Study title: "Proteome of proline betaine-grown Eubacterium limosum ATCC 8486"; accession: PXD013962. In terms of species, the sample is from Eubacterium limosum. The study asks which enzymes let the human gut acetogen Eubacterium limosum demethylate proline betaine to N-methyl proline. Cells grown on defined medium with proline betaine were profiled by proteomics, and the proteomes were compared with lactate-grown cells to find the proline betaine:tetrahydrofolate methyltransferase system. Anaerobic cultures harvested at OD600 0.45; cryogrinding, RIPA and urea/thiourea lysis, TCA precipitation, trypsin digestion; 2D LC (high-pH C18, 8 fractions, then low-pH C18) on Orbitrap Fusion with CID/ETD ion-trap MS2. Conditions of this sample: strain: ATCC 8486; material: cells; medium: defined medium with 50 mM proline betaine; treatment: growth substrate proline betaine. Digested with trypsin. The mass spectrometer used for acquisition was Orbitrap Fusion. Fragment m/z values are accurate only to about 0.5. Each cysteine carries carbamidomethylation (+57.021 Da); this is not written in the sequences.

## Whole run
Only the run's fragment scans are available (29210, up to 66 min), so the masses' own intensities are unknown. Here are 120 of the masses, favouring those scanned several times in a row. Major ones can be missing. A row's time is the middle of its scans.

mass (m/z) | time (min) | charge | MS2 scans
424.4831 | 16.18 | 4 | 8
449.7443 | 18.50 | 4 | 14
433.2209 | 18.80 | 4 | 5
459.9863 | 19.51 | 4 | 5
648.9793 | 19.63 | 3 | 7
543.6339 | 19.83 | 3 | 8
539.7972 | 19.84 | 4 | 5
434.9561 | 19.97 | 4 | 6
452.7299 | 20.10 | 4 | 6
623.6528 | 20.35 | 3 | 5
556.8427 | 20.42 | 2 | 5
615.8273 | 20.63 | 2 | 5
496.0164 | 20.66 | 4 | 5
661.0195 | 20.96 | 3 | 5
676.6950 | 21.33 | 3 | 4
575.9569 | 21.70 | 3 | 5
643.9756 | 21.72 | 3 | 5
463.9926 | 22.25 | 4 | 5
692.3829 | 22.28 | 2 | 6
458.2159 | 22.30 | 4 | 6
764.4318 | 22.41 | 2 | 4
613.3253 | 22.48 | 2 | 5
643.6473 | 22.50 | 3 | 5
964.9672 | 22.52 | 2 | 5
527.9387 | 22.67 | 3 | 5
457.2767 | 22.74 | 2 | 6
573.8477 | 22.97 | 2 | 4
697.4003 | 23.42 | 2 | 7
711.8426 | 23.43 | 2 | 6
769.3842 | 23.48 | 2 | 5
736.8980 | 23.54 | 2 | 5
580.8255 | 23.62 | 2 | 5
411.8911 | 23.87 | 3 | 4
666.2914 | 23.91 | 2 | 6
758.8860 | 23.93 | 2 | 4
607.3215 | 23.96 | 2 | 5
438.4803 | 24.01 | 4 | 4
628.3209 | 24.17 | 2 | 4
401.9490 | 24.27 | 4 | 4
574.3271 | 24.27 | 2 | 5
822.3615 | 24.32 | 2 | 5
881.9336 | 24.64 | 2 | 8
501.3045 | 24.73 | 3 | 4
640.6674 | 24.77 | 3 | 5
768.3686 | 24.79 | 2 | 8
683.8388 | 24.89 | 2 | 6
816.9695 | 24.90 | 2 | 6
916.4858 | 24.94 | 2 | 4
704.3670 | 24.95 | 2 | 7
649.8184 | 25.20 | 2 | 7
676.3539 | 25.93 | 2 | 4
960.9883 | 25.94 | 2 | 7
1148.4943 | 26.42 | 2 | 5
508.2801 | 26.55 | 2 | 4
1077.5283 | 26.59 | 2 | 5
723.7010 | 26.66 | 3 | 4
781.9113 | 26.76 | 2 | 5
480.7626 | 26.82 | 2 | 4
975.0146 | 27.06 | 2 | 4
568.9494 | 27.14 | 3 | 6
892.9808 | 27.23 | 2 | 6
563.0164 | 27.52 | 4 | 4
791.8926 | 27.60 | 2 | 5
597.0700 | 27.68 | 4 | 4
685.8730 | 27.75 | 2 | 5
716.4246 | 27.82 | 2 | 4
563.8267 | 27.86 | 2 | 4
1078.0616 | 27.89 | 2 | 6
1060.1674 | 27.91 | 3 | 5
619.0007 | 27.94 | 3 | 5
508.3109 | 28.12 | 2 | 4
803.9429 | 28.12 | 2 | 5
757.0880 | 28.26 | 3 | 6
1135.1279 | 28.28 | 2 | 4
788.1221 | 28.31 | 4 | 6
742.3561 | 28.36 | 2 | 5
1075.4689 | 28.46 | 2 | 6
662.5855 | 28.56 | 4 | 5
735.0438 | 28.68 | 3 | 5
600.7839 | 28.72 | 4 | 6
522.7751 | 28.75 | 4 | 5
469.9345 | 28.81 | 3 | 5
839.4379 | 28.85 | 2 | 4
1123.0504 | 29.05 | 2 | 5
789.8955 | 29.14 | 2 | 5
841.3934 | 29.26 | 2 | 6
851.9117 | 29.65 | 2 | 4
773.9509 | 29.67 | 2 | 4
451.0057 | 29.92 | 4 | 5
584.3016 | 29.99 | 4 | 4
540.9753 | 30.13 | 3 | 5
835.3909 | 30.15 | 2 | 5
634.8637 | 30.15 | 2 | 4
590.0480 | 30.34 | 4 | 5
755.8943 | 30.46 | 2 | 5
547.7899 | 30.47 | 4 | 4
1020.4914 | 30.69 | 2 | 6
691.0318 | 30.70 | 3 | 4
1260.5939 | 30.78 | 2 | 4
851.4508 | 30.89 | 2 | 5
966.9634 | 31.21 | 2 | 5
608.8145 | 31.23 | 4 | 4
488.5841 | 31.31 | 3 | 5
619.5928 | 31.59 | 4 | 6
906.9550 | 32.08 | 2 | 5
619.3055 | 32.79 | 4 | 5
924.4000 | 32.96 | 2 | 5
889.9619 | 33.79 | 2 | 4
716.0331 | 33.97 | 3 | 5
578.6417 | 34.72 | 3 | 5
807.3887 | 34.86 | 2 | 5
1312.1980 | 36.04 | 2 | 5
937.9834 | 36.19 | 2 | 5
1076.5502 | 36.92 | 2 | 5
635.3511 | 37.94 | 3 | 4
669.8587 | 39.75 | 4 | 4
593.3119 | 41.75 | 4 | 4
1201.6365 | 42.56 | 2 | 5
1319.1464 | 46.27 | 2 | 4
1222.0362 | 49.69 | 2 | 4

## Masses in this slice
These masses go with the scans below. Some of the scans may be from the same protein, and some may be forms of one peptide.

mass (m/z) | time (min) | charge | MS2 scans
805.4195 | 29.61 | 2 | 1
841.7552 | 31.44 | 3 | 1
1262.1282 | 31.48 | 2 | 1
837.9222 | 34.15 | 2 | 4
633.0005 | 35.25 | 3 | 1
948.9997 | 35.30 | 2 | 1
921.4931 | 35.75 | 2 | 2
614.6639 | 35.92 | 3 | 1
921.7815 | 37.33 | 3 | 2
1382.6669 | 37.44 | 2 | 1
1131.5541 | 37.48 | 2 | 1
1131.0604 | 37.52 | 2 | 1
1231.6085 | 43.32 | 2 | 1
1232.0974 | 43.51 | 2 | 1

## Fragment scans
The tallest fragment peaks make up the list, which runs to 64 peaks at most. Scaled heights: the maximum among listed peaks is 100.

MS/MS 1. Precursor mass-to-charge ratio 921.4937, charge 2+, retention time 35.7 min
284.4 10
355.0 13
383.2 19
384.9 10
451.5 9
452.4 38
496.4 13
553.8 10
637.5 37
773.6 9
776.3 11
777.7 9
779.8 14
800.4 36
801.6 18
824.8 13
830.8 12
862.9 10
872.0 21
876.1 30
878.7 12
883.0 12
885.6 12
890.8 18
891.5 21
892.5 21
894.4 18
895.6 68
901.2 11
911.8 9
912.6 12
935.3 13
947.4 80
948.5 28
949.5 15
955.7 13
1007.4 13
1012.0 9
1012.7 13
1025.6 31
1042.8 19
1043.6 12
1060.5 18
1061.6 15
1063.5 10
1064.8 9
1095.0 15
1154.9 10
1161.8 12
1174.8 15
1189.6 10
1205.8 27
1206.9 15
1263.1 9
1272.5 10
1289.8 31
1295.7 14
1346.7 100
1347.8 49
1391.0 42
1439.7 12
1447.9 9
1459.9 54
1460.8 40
What each peak is:
ion	m/z
b3	284.4
b4	383.2
y4	452.4
b5	496.4
y6	637.5
y7	800.4
y7 iso1	801.6
y16 2+	872.0
b9-NH3	878.7
b9	895.6
parent-H2O 2+	912.6
y8	947.4
y8 iso1	948.5
b10	1042.8
b10 iso1	1043.6
y9	1060.5
y9 iso1	1061.6
y10	1174.8
b11	1205.8
b11 iso1	1206.9
y11	1289.8
y12	1346.7
y12 iso1	1347.8
b13	1391.0
b14	1447.9
y13	1459.9
y13 iso1	1460.8
Best match: VALVLGDNIFYGQGFTK - 0.99
Source protein: Glucose-1-phosphate thymidylyltransferase (rfbA, A0AAC9QTH1)

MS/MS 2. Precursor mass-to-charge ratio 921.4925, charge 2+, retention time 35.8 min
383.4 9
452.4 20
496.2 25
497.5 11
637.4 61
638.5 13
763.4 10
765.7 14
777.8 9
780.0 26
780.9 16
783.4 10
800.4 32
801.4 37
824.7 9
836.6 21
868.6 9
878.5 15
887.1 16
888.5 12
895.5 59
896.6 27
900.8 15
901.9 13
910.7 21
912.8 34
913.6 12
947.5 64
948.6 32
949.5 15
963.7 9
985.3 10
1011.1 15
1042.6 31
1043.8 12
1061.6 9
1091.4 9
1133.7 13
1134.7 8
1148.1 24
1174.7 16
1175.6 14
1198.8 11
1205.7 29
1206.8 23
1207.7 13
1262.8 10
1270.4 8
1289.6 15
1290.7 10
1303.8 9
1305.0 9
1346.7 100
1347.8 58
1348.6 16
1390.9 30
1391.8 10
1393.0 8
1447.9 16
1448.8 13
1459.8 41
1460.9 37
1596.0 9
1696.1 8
The same precursor as scan 1 and at about the same time. Recurring here: scan 1's y4, y6, y7, y8, y10, y11, y12 and y13.
What each peak is:
ion	m/z
b4	383.4
y4	452.4
b5	496.2
y6	637.4
y6 iso1	638.5
y14 2+	780.0
y7-NH3	783.4
y7	800.4
y15 2+	836.6
b9-NH3	878.5
b9	895.5
b9 iso1	896.6
parent-H2O 2+	912.8
y8	947.5
y8 iso1	948.6
b10	1042.6
b10 iso1	1043.8
y10	1174.7
y10 iso1	1175.6
b11	1205.7
b11 iso1	1206.8
b12	1262.8
y11	1289.6
y11 iso1	1290.7
y12	1346.7
y12 iso1	1347.8
b13	1390.9
b13 iso1	1391.8
b14	1447.9
b14 iso1	1448.8
y13	1459.8
y13 iso1	1460.9
b16	1696.1
Best match: VALVLGDNIFYGQGFTK - 0.99
Source protein: Glucose-1-phosphate thymidylyltransferase (rfbA, A0AAC9QTH1)

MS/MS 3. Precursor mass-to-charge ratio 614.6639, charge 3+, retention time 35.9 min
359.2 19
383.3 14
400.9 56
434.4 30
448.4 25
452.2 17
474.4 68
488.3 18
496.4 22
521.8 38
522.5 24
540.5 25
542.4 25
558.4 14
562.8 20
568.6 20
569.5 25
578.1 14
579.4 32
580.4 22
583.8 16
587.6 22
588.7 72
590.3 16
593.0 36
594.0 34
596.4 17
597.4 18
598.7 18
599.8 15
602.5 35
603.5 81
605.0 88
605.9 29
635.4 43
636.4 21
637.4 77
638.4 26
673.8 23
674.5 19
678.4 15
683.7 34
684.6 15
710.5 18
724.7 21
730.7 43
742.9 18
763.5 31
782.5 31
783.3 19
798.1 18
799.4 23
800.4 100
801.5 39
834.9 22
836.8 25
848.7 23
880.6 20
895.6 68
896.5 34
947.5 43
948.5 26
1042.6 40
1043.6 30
The same neutral mass as scan 2, in a different charge state and at about the same time. Shared peaks include that scan's b5, b9, b10, y4, y6, y7, y8 and y15 2+.
What each peak is:
ion	m/z
y7 2+	400.9
b9 2+	448.4
y4	452.2
y8 2+	474.4
b5	496.4
b10 2+	521.8
y5	580.4
b11 2+	603.5
y6	637.4
y6 iso1	638.4
y12 2+	673.8
b14 2+	724.7
y13 2+	730.7
b8	782.5
b8 iso1	783.3
b15 2+	798.1
y7	800.4
y7 iso1	801.5
y15 2+	836.8
b16 2+	848.7
b9	895.6
b9 iso1	896.5
y8	947.5
y8 iso1	948.5
b10	1042.6
b10 iso1	1043.6
Best match: VALVLGDNIFYGQGFTK - 0.99
Source protein: Glucose-1-phosphate thymidylyltransferase (rfbA, A0AAC9QTH1)

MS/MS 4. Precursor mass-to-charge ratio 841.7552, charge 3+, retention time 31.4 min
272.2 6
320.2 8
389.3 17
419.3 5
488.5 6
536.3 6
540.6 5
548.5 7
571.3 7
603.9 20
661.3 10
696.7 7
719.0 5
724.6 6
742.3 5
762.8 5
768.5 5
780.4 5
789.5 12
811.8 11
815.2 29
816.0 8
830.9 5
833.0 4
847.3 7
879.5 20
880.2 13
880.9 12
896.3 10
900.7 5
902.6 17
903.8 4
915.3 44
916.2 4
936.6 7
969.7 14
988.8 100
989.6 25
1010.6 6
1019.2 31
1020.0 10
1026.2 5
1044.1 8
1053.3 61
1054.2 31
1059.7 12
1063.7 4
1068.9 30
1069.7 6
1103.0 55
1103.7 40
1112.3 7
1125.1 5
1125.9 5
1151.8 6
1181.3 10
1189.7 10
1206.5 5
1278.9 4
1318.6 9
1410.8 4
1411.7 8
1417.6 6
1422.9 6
What each peak is:
ion	m/z
b3	320.2
b4	419.3
y5	571.3
y15 2+	815.2
y16 2+	879.5
y17 2+	915.3
y18 2+	988.8
b9	1010.6
y19-H2O 2+	1044.1
y19 2+	1053.3
y20 2+	1103.0
Best match: YGVVEFAEDGSVISIEEKPTEPK - 0.90
Source protein: Glucose-1-phosphate thymidylyltransferase (rfbA, A0AAC9QTH1)

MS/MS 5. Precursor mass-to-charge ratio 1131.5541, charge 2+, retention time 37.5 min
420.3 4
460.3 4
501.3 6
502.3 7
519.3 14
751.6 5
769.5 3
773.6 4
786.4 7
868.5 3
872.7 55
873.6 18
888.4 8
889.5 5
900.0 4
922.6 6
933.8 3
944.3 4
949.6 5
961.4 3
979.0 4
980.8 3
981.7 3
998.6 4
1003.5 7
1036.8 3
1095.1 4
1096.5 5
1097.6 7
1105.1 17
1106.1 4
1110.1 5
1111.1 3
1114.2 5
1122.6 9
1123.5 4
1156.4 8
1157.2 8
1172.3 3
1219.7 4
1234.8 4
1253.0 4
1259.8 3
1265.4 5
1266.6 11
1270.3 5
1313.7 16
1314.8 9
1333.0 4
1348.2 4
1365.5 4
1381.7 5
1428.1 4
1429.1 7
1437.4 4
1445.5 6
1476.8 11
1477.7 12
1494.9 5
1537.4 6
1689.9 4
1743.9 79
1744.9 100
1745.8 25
What each peak is:
ion	m/z
b4	420.3
y4	460.3
b5-H2O	501.3
b5-NH3	502.3
b5	519.3
b8-NH3	769.5
y7	773.6
b8	786.4
y15 2+	872.7
y8	888.4
y8 iso1	889.5
b9	949.6
y9	1003.5
b10	1096.5
parent-H2O 2+	1122.6
b11	1259.8
y11	1313.7
y11 iso1	1314.8
y12	1476.8
y12 iso1	1477.7
y15	1743.9
y15 iso1	1744.9
Best match: SNFAVPGLYFYDN(+0.98)DVVEIAK - 0.85
Source protein: Glucose-1-phosphate thymidylyltransferase (rfbA, A0AAC9QTH1)

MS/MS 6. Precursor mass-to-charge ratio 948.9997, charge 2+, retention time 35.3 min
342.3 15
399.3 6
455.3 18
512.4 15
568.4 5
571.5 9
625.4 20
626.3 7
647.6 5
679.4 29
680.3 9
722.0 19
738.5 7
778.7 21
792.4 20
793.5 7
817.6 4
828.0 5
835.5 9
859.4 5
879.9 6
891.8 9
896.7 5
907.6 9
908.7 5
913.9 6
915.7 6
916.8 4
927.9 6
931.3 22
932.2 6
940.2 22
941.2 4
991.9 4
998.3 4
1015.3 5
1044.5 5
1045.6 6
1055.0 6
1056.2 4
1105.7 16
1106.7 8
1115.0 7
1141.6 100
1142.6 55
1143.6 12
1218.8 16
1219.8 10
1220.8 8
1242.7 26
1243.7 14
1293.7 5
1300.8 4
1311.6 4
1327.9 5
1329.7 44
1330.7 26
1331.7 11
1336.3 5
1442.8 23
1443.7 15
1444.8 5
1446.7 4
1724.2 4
What each peak is:
ion	m/z
b3	342.3
b4	455.3
b5	568.4
y9 2+	571.5
y5	679.4
y5 iso1	680.3
y12 2+	722.0
b7-H2O	738.5
y13 2+	778.7
y6	792.4
y6 iso1	793.5
y15 2+	891.8
y7	907.6
y7 iso1	908.7
parent-H2O 2+	940.2
y8	1044.5
b10	1105.7
b10 iso1	1106.7
y9	1141.6
y9 iso1	1142.6
b11	1218.8
b11 iso1	1219.8
y10	1242.7
y10 iso1	1243.7
y11-H2O	1311.6
y11	1329.7
y11 iso1	1330.7
y12	1442.8
y12 iso1	1443.7
b13	1446.7
Best match: DILIISTPHDLPMFER - 0.99
Source protein: Glucose-1-phosphate thymidylyltransferase (rfbA, A0AAC9QTH1)

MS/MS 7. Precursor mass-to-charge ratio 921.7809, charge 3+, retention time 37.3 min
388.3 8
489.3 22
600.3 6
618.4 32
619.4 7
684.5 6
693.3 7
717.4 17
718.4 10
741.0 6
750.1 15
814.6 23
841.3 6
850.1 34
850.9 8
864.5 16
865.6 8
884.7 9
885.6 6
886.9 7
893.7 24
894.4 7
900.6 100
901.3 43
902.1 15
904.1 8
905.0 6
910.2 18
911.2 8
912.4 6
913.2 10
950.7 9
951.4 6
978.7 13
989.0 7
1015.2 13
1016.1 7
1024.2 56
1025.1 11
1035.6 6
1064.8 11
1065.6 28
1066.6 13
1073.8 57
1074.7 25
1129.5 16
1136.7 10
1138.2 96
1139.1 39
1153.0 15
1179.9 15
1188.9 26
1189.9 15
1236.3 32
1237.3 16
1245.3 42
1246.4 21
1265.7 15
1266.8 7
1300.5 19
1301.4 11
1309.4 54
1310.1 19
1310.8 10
What each peak is:
ion	m/z
y3	388.3
y4	489.3
y5-H2O	600.3
y5	618.4
y5 iso1	619.4
b13-H2O 2+	684.5
b13 2+	693.3
y6	717.4
y6 iso1	718.4
b14-H2O 2+	741.0
b14 2+	750.1
b15 2+	814.6
b16 2+	850.1
y7	864.5
y7 iso1	865.6
b17-H2O 2+	884.7
b17 2+	893.7
b18 2+	950.7
y8	978.7
b19-H2O 2+	1015.2
b19 2+	1024.2
b20-H2O 2+	1064.8
y9	1065.6
y9 iso1	1066.6
b20 2+	1073.8
y10	1136.7
b21 2+	1138.2
b22 2+	1188.9
b23-H2O 2+	1236.3
b23 2+	1245.3
y11	1265.7
y11 iso1	1266.8
b24 2+	1309.4
Best match: GMAWLDTGTHDSLIEASNFVETIQK - 0.99
Source protein: Glucose-1-phosphate thymidylyltransferase (rfbA, A0AAC9QTH1)

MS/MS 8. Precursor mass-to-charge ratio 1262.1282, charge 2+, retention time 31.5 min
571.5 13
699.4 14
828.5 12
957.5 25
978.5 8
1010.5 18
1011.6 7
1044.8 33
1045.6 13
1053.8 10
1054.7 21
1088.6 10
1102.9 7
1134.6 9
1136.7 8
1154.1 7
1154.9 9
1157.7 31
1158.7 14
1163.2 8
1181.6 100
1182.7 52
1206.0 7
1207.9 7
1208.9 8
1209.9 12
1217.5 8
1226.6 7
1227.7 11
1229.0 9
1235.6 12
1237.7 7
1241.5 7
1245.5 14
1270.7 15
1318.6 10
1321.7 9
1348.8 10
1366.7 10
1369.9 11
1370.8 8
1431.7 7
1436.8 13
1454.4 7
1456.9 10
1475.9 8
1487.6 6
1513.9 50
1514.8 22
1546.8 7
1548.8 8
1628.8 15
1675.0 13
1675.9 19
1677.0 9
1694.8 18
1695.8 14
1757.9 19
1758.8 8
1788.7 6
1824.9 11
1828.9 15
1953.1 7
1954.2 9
What each peak is:
ion	m/z
y5	571.5
y6	699.4
y7	828.5
y8	957.5
b9	1010.5
b9 iso1	1011.6
y10	1157.7
y10 iso1	1158.7
b12-H2O	1235.6
y11	1270.7
b13-H2O	1348.8
b13	1366.7
y12	1369.9
y12 iso1	1370.8
y13	1456.9
y14	1513.9
y14 iso1	1514.8
b15-H2O	1548.8
y15	1628.8
b16	1695.8
y16	1757.9
y16 iso1	1758.8
b17	1824.9
y17	1828.9
b18	1953.1
b18 iso1	1954.2
Best match: YGVVEFAEDGSVISIEEKPTEPK - 0.99
Source protein: Glucose-1-phosphate thymidylyltransferase (rfbA, A0AAC9QTH1)

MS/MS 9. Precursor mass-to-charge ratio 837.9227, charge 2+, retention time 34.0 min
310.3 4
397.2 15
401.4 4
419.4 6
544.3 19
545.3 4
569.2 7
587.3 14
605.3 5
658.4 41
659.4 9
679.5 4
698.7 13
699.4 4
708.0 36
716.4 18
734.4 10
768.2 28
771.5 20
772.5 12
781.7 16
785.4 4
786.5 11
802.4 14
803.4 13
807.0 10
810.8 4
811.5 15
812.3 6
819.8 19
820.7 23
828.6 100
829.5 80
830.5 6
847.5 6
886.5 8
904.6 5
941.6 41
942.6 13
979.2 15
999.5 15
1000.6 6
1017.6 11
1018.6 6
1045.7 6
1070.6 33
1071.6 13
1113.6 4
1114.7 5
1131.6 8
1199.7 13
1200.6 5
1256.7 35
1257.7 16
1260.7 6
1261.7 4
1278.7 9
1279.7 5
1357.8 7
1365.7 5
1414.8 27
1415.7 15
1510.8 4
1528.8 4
What each peak is:
ion	m/z
y2	310.3
y3	397.2
b4-H2O	401.4
b4	419.4
y4	544.3
y4 iso1	545.3
b6-H2O	587.3
b6	605.3
y5	658.4
y5 iso1	659.4
y12 2+	679.5
y13 2+	708.0
b7-H2O	716.4
b7	734.4
y6	771.5
y6 iso1	772.5
y14 2+	781.7
y7-NH3	811.5
y7-NH3 iso1	812.3
y7	828.6
b8	847.5
b9-H2O	886.5
b9	904.6
y8	941.6
y8 iso1	942.6
b10-H2O	999.5
b10-H2O iso1	1000.6
b10	1017.6
b10 iso1	1018.6
y9	1070.6
y9 iso1	1071.6
b11-H2O	1113.6
b11-NH3	1114.7
b11	1131.6
y10	1199.7
y10 iso1	1200.6
y11	1256.7
y11 iso1	1257.7
b12-H2O	1260.7
b12	1278.7
b12 iso1	1279.7
y12	1357.8
b13	1365.7
y13	1414.8
y13 iso1	1415.7
b14-H2O	1510.8
b14	1528.8
Best match: LFGTGEELGLNFSYK - 0.99
Source protein: Glucose-1-phosphate thymidylyltransferase (rfbA, A0AAC9QTH1)

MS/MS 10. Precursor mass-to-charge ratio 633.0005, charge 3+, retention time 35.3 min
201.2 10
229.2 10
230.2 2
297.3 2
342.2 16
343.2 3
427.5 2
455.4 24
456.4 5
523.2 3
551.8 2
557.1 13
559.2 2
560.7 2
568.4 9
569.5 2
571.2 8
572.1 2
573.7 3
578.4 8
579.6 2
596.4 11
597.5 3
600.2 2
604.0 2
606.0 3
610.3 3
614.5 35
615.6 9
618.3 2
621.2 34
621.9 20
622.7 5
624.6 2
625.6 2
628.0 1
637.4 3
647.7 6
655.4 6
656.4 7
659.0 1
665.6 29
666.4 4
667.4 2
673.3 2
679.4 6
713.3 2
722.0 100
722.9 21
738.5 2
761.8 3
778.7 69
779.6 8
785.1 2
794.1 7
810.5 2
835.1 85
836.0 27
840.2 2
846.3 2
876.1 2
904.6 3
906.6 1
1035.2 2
The same neutral mass as scan 6, at another charge and at about the same time. The peaks in common include scan 6's b3, b4, b5, y5, y9 2+, y12 2+ and y13 2+.
What each peak is:
ion	m/z
a2	201.2
b2	229.2
b3	342.2
b4	455.4
b4 iso1	456.4
y8 2+	523.2
y14 3+	557.1
b5	568.4
b5 iso1	569.5
y9 2+	571.2
y10 2+	621.9
b6-H2O	637.4
b6	655.4
y11-H2O 2+	656.4
y11 2+	665.6
y5	679.4
y12 2+	722.0
b7-H2O	738.5
y13 2+	778.7
y14 2+	835.1
Best match: DILIISTPHDLPMFER - 0.99
Source protein: Glucose-1-phosphate thymidylyltransferase (rfbA, A0AAC9QTH1)

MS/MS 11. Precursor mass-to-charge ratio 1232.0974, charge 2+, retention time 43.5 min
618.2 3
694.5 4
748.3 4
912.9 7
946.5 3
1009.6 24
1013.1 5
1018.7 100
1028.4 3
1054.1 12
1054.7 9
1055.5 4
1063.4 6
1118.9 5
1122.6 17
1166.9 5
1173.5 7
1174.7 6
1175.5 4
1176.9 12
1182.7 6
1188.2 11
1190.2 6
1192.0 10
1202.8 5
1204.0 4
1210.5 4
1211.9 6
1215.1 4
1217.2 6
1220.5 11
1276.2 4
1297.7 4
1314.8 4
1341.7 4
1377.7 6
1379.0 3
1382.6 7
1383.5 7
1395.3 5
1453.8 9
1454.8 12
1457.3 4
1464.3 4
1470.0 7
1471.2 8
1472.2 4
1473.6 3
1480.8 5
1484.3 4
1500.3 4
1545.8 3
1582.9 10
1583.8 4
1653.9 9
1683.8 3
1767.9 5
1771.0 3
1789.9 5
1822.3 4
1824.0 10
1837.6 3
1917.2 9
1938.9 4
What each peak is:
ion	m/z
y6	694.5
y9	1009.6
y19 2+	1018.7
y20 2+	1054.1
y10	1122.6
y22 2+	1182.7
b13	1341.7
y13	1453.8
b14	1454.8
y14	1582.9
y14 iso1	1583.8
y15	1653.9
y17	1824.0
b18	1917.2
y18	1938.9
Best match: VQEAPN(+0.98)GLAEAFIIGEEFIGDDK - 0.95
Source protein: Glucose-1-phosphate thymidylyltransferase (rfbA, A0AAC9QTH1)

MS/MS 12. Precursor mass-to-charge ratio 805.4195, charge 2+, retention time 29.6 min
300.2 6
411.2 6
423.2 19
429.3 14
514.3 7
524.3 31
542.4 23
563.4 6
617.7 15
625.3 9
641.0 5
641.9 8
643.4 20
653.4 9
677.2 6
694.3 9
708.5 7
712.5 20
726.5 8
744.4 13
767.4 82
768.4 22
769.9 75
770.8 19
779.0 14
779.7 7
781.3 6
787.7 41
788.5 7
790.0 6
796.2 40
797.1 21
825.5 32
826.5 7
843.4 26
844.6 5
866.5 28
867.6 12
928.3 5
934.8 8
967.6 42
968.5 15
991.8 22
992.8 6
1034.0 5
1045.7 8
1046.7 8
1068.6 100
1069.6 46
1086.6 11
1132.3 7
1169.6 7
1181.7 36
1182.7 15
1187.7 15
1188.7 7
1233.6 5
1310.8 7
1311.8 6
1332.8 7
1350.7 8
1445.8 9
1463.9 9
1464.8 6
What each peak is:
ion	m/z
b3	300.2
b4-H2O	411.2
y3	423.2
b4	429.3
a5	514.3
y4	524.3
b5	542.4
b6-H2O	625.3
b6	643.4
y5	653.4
y12 2+	712.5
b7-H2O	726.5
b7	744.4
y6	767.4
y6 iso1	768.4
parent-H2O 2+	796.2
b8-H2O	825.5
b8	843.4
b8 iso1	844.6
y7	866.5
y7 iso1	867.6
y8	967.6
y8 iso1	968.5
y9	1068.6
y9 iso1	1069.6
b10	1086.6
b11-H2O	1169.6
y10	1181.7
y10 iso1	1182.7
b11	1187.7
b11 iso1	1188.7
y11	1310.8
y11 iso1	1311.8
b12-H2O	1332.8
b12	1350.7
b13-H2O	1445.8
b13	1463.9
b13 iso1	1464.8
Best match: GELEITTVNETYLK - 0.99
Source protein: Glucose-1-phosphate thymidylyltransferase (rfbA, A0AAC9QTH1)

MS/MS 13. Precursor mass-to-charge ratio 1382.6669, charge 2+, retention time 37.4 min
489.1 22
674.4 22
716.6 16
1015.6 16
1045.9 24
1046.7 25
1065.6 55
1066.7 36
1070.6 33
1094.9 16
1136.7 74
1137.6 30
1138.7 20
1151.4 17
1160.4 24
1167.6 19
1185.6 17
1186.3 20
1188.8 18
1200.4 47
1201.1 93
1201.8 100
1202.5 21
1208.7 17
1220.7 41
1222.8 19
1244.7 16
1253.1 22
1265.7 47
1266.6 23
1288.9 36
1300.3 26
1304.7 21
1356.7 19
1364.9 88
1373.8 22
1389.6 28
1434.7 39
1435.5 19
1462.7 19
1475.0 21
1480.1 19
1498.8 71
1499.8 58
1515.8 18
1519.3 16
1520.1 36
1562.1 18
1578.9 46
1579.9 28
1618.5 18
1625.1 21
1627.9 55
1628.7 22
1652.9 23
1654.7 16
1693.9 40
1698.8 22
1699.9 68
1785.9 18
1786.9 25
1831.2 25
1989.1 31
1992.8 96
What each peak is:
ion	m/z
b6	674.4
y19 2+	1045.9
y9	1065.6
y9 iso1	1066.7
b10	1070.6
y10	1136.7
y10 iso1	1137.6
b11-H2O	1167.6
b11	1185.6
b22 2+	1188.8
y11	1265.7
y11 iso1	1266.6
y13-NH3	1475.0
b14	1498.8
b14 iso1	1499.8
y14	1578.9
y14 iso1	1579.9
b15	1627.9
b15 iso1	1628.7
y15	1693.9
b16	1698.8
b17	1785.9
y16	1831.2
y18	1989.1
Best match: GMAWLDTGTHDSLIEASNFVETIQK isolated at M+1 - 0.99
Source protein: Glucose-1-phosphate thymidylyltransferase (rfbA, A0AAC9QTH1)

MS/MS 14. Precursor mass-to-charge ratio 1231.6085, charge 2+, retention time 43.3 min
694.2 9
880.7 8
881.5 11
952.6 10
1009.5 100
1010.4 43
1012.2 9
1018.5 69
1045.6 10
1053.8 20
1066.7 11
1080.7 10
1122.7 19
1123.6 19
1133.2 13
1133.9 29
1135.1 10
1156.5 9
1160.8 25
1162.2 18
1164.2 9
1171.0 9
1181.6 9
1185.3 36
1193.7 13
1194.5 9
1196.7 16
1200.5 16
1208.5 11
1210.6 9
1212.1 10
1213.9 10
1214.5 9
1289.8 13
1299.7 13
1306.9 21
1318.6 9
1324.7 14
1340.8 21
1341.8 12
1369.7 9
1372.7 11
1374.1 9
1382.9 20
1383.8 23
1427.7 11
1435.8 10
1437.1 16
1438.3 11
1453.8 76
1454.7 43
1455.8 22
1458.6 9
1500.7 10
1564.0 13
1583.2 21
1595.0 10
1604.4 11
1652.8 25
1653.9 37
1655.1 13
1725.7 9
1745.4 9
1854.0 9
Relative to scan 11, the neutral mass is about 0.98 Da lighter. Shared peaks include that scan's y6, y10, y13, y15, y19 2+ and y20 2+.
What each peak is:
ion	m/z
y6	694.2
b9	880.7
y8	952.6
y9 or b10	1009.5
y19 2+	1018.5
y20 2+	1053.8
b11	1080.7
y10	1122.7
b12-NH3	1210.6
b13	1340.8
b13 iso1	1341.8
y12	1382.9
b14-H2O or y13-H2O	1435.8
y13	1453.8
y13 iso1	1454.7
y15	1653.9
y15 iso1	1655.1
Best match: VQEAPNGLAEAFIIGEEFIGDDK - 0.99
Source protein: Glucose-1-phosphate thymidylyltransferase (rfbA, A0AAC9QTH1)

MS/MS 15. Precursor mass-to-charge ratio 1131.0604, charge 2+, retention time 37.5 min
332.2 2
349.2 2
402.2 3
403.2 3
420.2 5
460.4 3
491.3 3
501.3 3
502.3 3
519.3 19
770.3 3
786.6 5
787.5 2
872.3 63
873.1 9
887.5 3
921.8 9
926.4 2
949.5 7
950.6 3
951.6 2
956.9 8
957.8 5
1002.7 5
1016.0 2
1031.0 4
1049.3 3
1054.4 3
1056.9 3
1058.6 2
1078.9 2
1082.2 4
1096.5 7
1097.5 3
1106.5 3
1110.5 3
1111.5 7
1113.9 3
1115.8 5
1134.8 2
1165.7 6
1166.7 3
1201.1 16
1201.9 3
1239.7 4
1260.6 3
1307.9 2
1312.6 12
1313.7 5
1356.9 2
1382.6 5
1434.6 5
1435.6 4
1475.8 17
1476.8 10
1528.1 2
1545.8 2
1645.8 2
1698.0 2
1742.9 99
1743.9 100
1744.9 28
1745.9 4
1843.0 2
Relative to scan 5, this peptide measures about 0.99 Da lighter. Shared peaks include scan 5's b4, b5, b9, b10, y4 and y15 2+.
What each peak is:
ion	m/z
b3-NH3	332.2
b3	349.2
b4-H2O	402.2
b4	420.2
y4	460.4
a5	491.3
b5-H2O	501.3
b5-NH3	502.3
b5	519.3
y15 2+	872.3
y8	887.5
y16 2+	921.8
b9	949.5
b9 iso1	950.6
y17 2+	956.9
y9	1002.7
b10	1096.5
b10 iso1	1097.5
y10	1165.7
y10 iso1	1166.7
y11	1312.6
y11 iso1	1313.7
y12	1475.8
y12 iso1	1476.8
y14	1645.8
y15	1742.9
y15 iso1	1743.9
Best match: SNFAVPGLYFYDNDVVEIAK - 0.99
Source protein: Glucose-1-phosphate thymidylyltransferase (rfbA, A0AAC9QTH1)

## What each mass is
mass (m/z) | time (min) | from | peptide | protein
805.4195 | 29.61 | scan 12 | GELEITTVNETYLK | rfbA
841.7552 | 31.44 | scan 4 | YGVVEFAEDGSVISIEEKPTEPK | rfbA
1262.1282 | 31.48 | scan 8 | YGVVEFAEDGSVISIEEKPTEPK | rfbA
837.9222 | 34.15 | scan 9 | LFGTGEELGLNFSYK | rfbA
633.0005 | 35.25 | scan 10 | DILIISTPHDLPMFER | rfbA
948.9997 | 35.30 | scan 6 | DILIISTPHDLPMFER | rfbA
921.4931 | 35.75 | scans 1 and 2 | VALVLGDNIFYGQGFTK | rfbA
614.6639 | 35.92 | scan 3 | VALVLGDNIFYGQGFTK | rfbA
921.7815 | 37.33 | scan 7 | GMAWLDTGTHDSLIEASNFVETIQK | rfbA
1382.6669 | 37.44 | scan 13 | GMAWLDTGTHDSLIEASNFVETIQK isolated at M+1 | rfbA
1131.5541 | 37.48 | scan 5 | SNFAVPGLYFYDN(+0.98)DVVEIAK | rfbA
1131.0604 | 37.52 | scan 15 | SNFAVPGLYFYDNDVVEIAK | rfbA
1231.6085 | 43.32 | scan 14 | VQEAPNGLAEAFIIGEEFIGDDK | rfbA
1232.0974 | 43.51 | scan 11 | VQEAPN(+0.98)GLAEAFIIGEEFIGDDK | rfbA

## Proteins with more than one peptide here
- Scans 1, 2, 3, 4, 5, 6, 7, 8, 9, 10, 11, 12, 13, 14 and 15: 8 peptides of Glucose-1-phosphate thymidylyltransferase (rfbA, A0AAC9QTH1). These scans cover residues 48-118, 143-185, 193-206 and 218-242 of its 293 residues.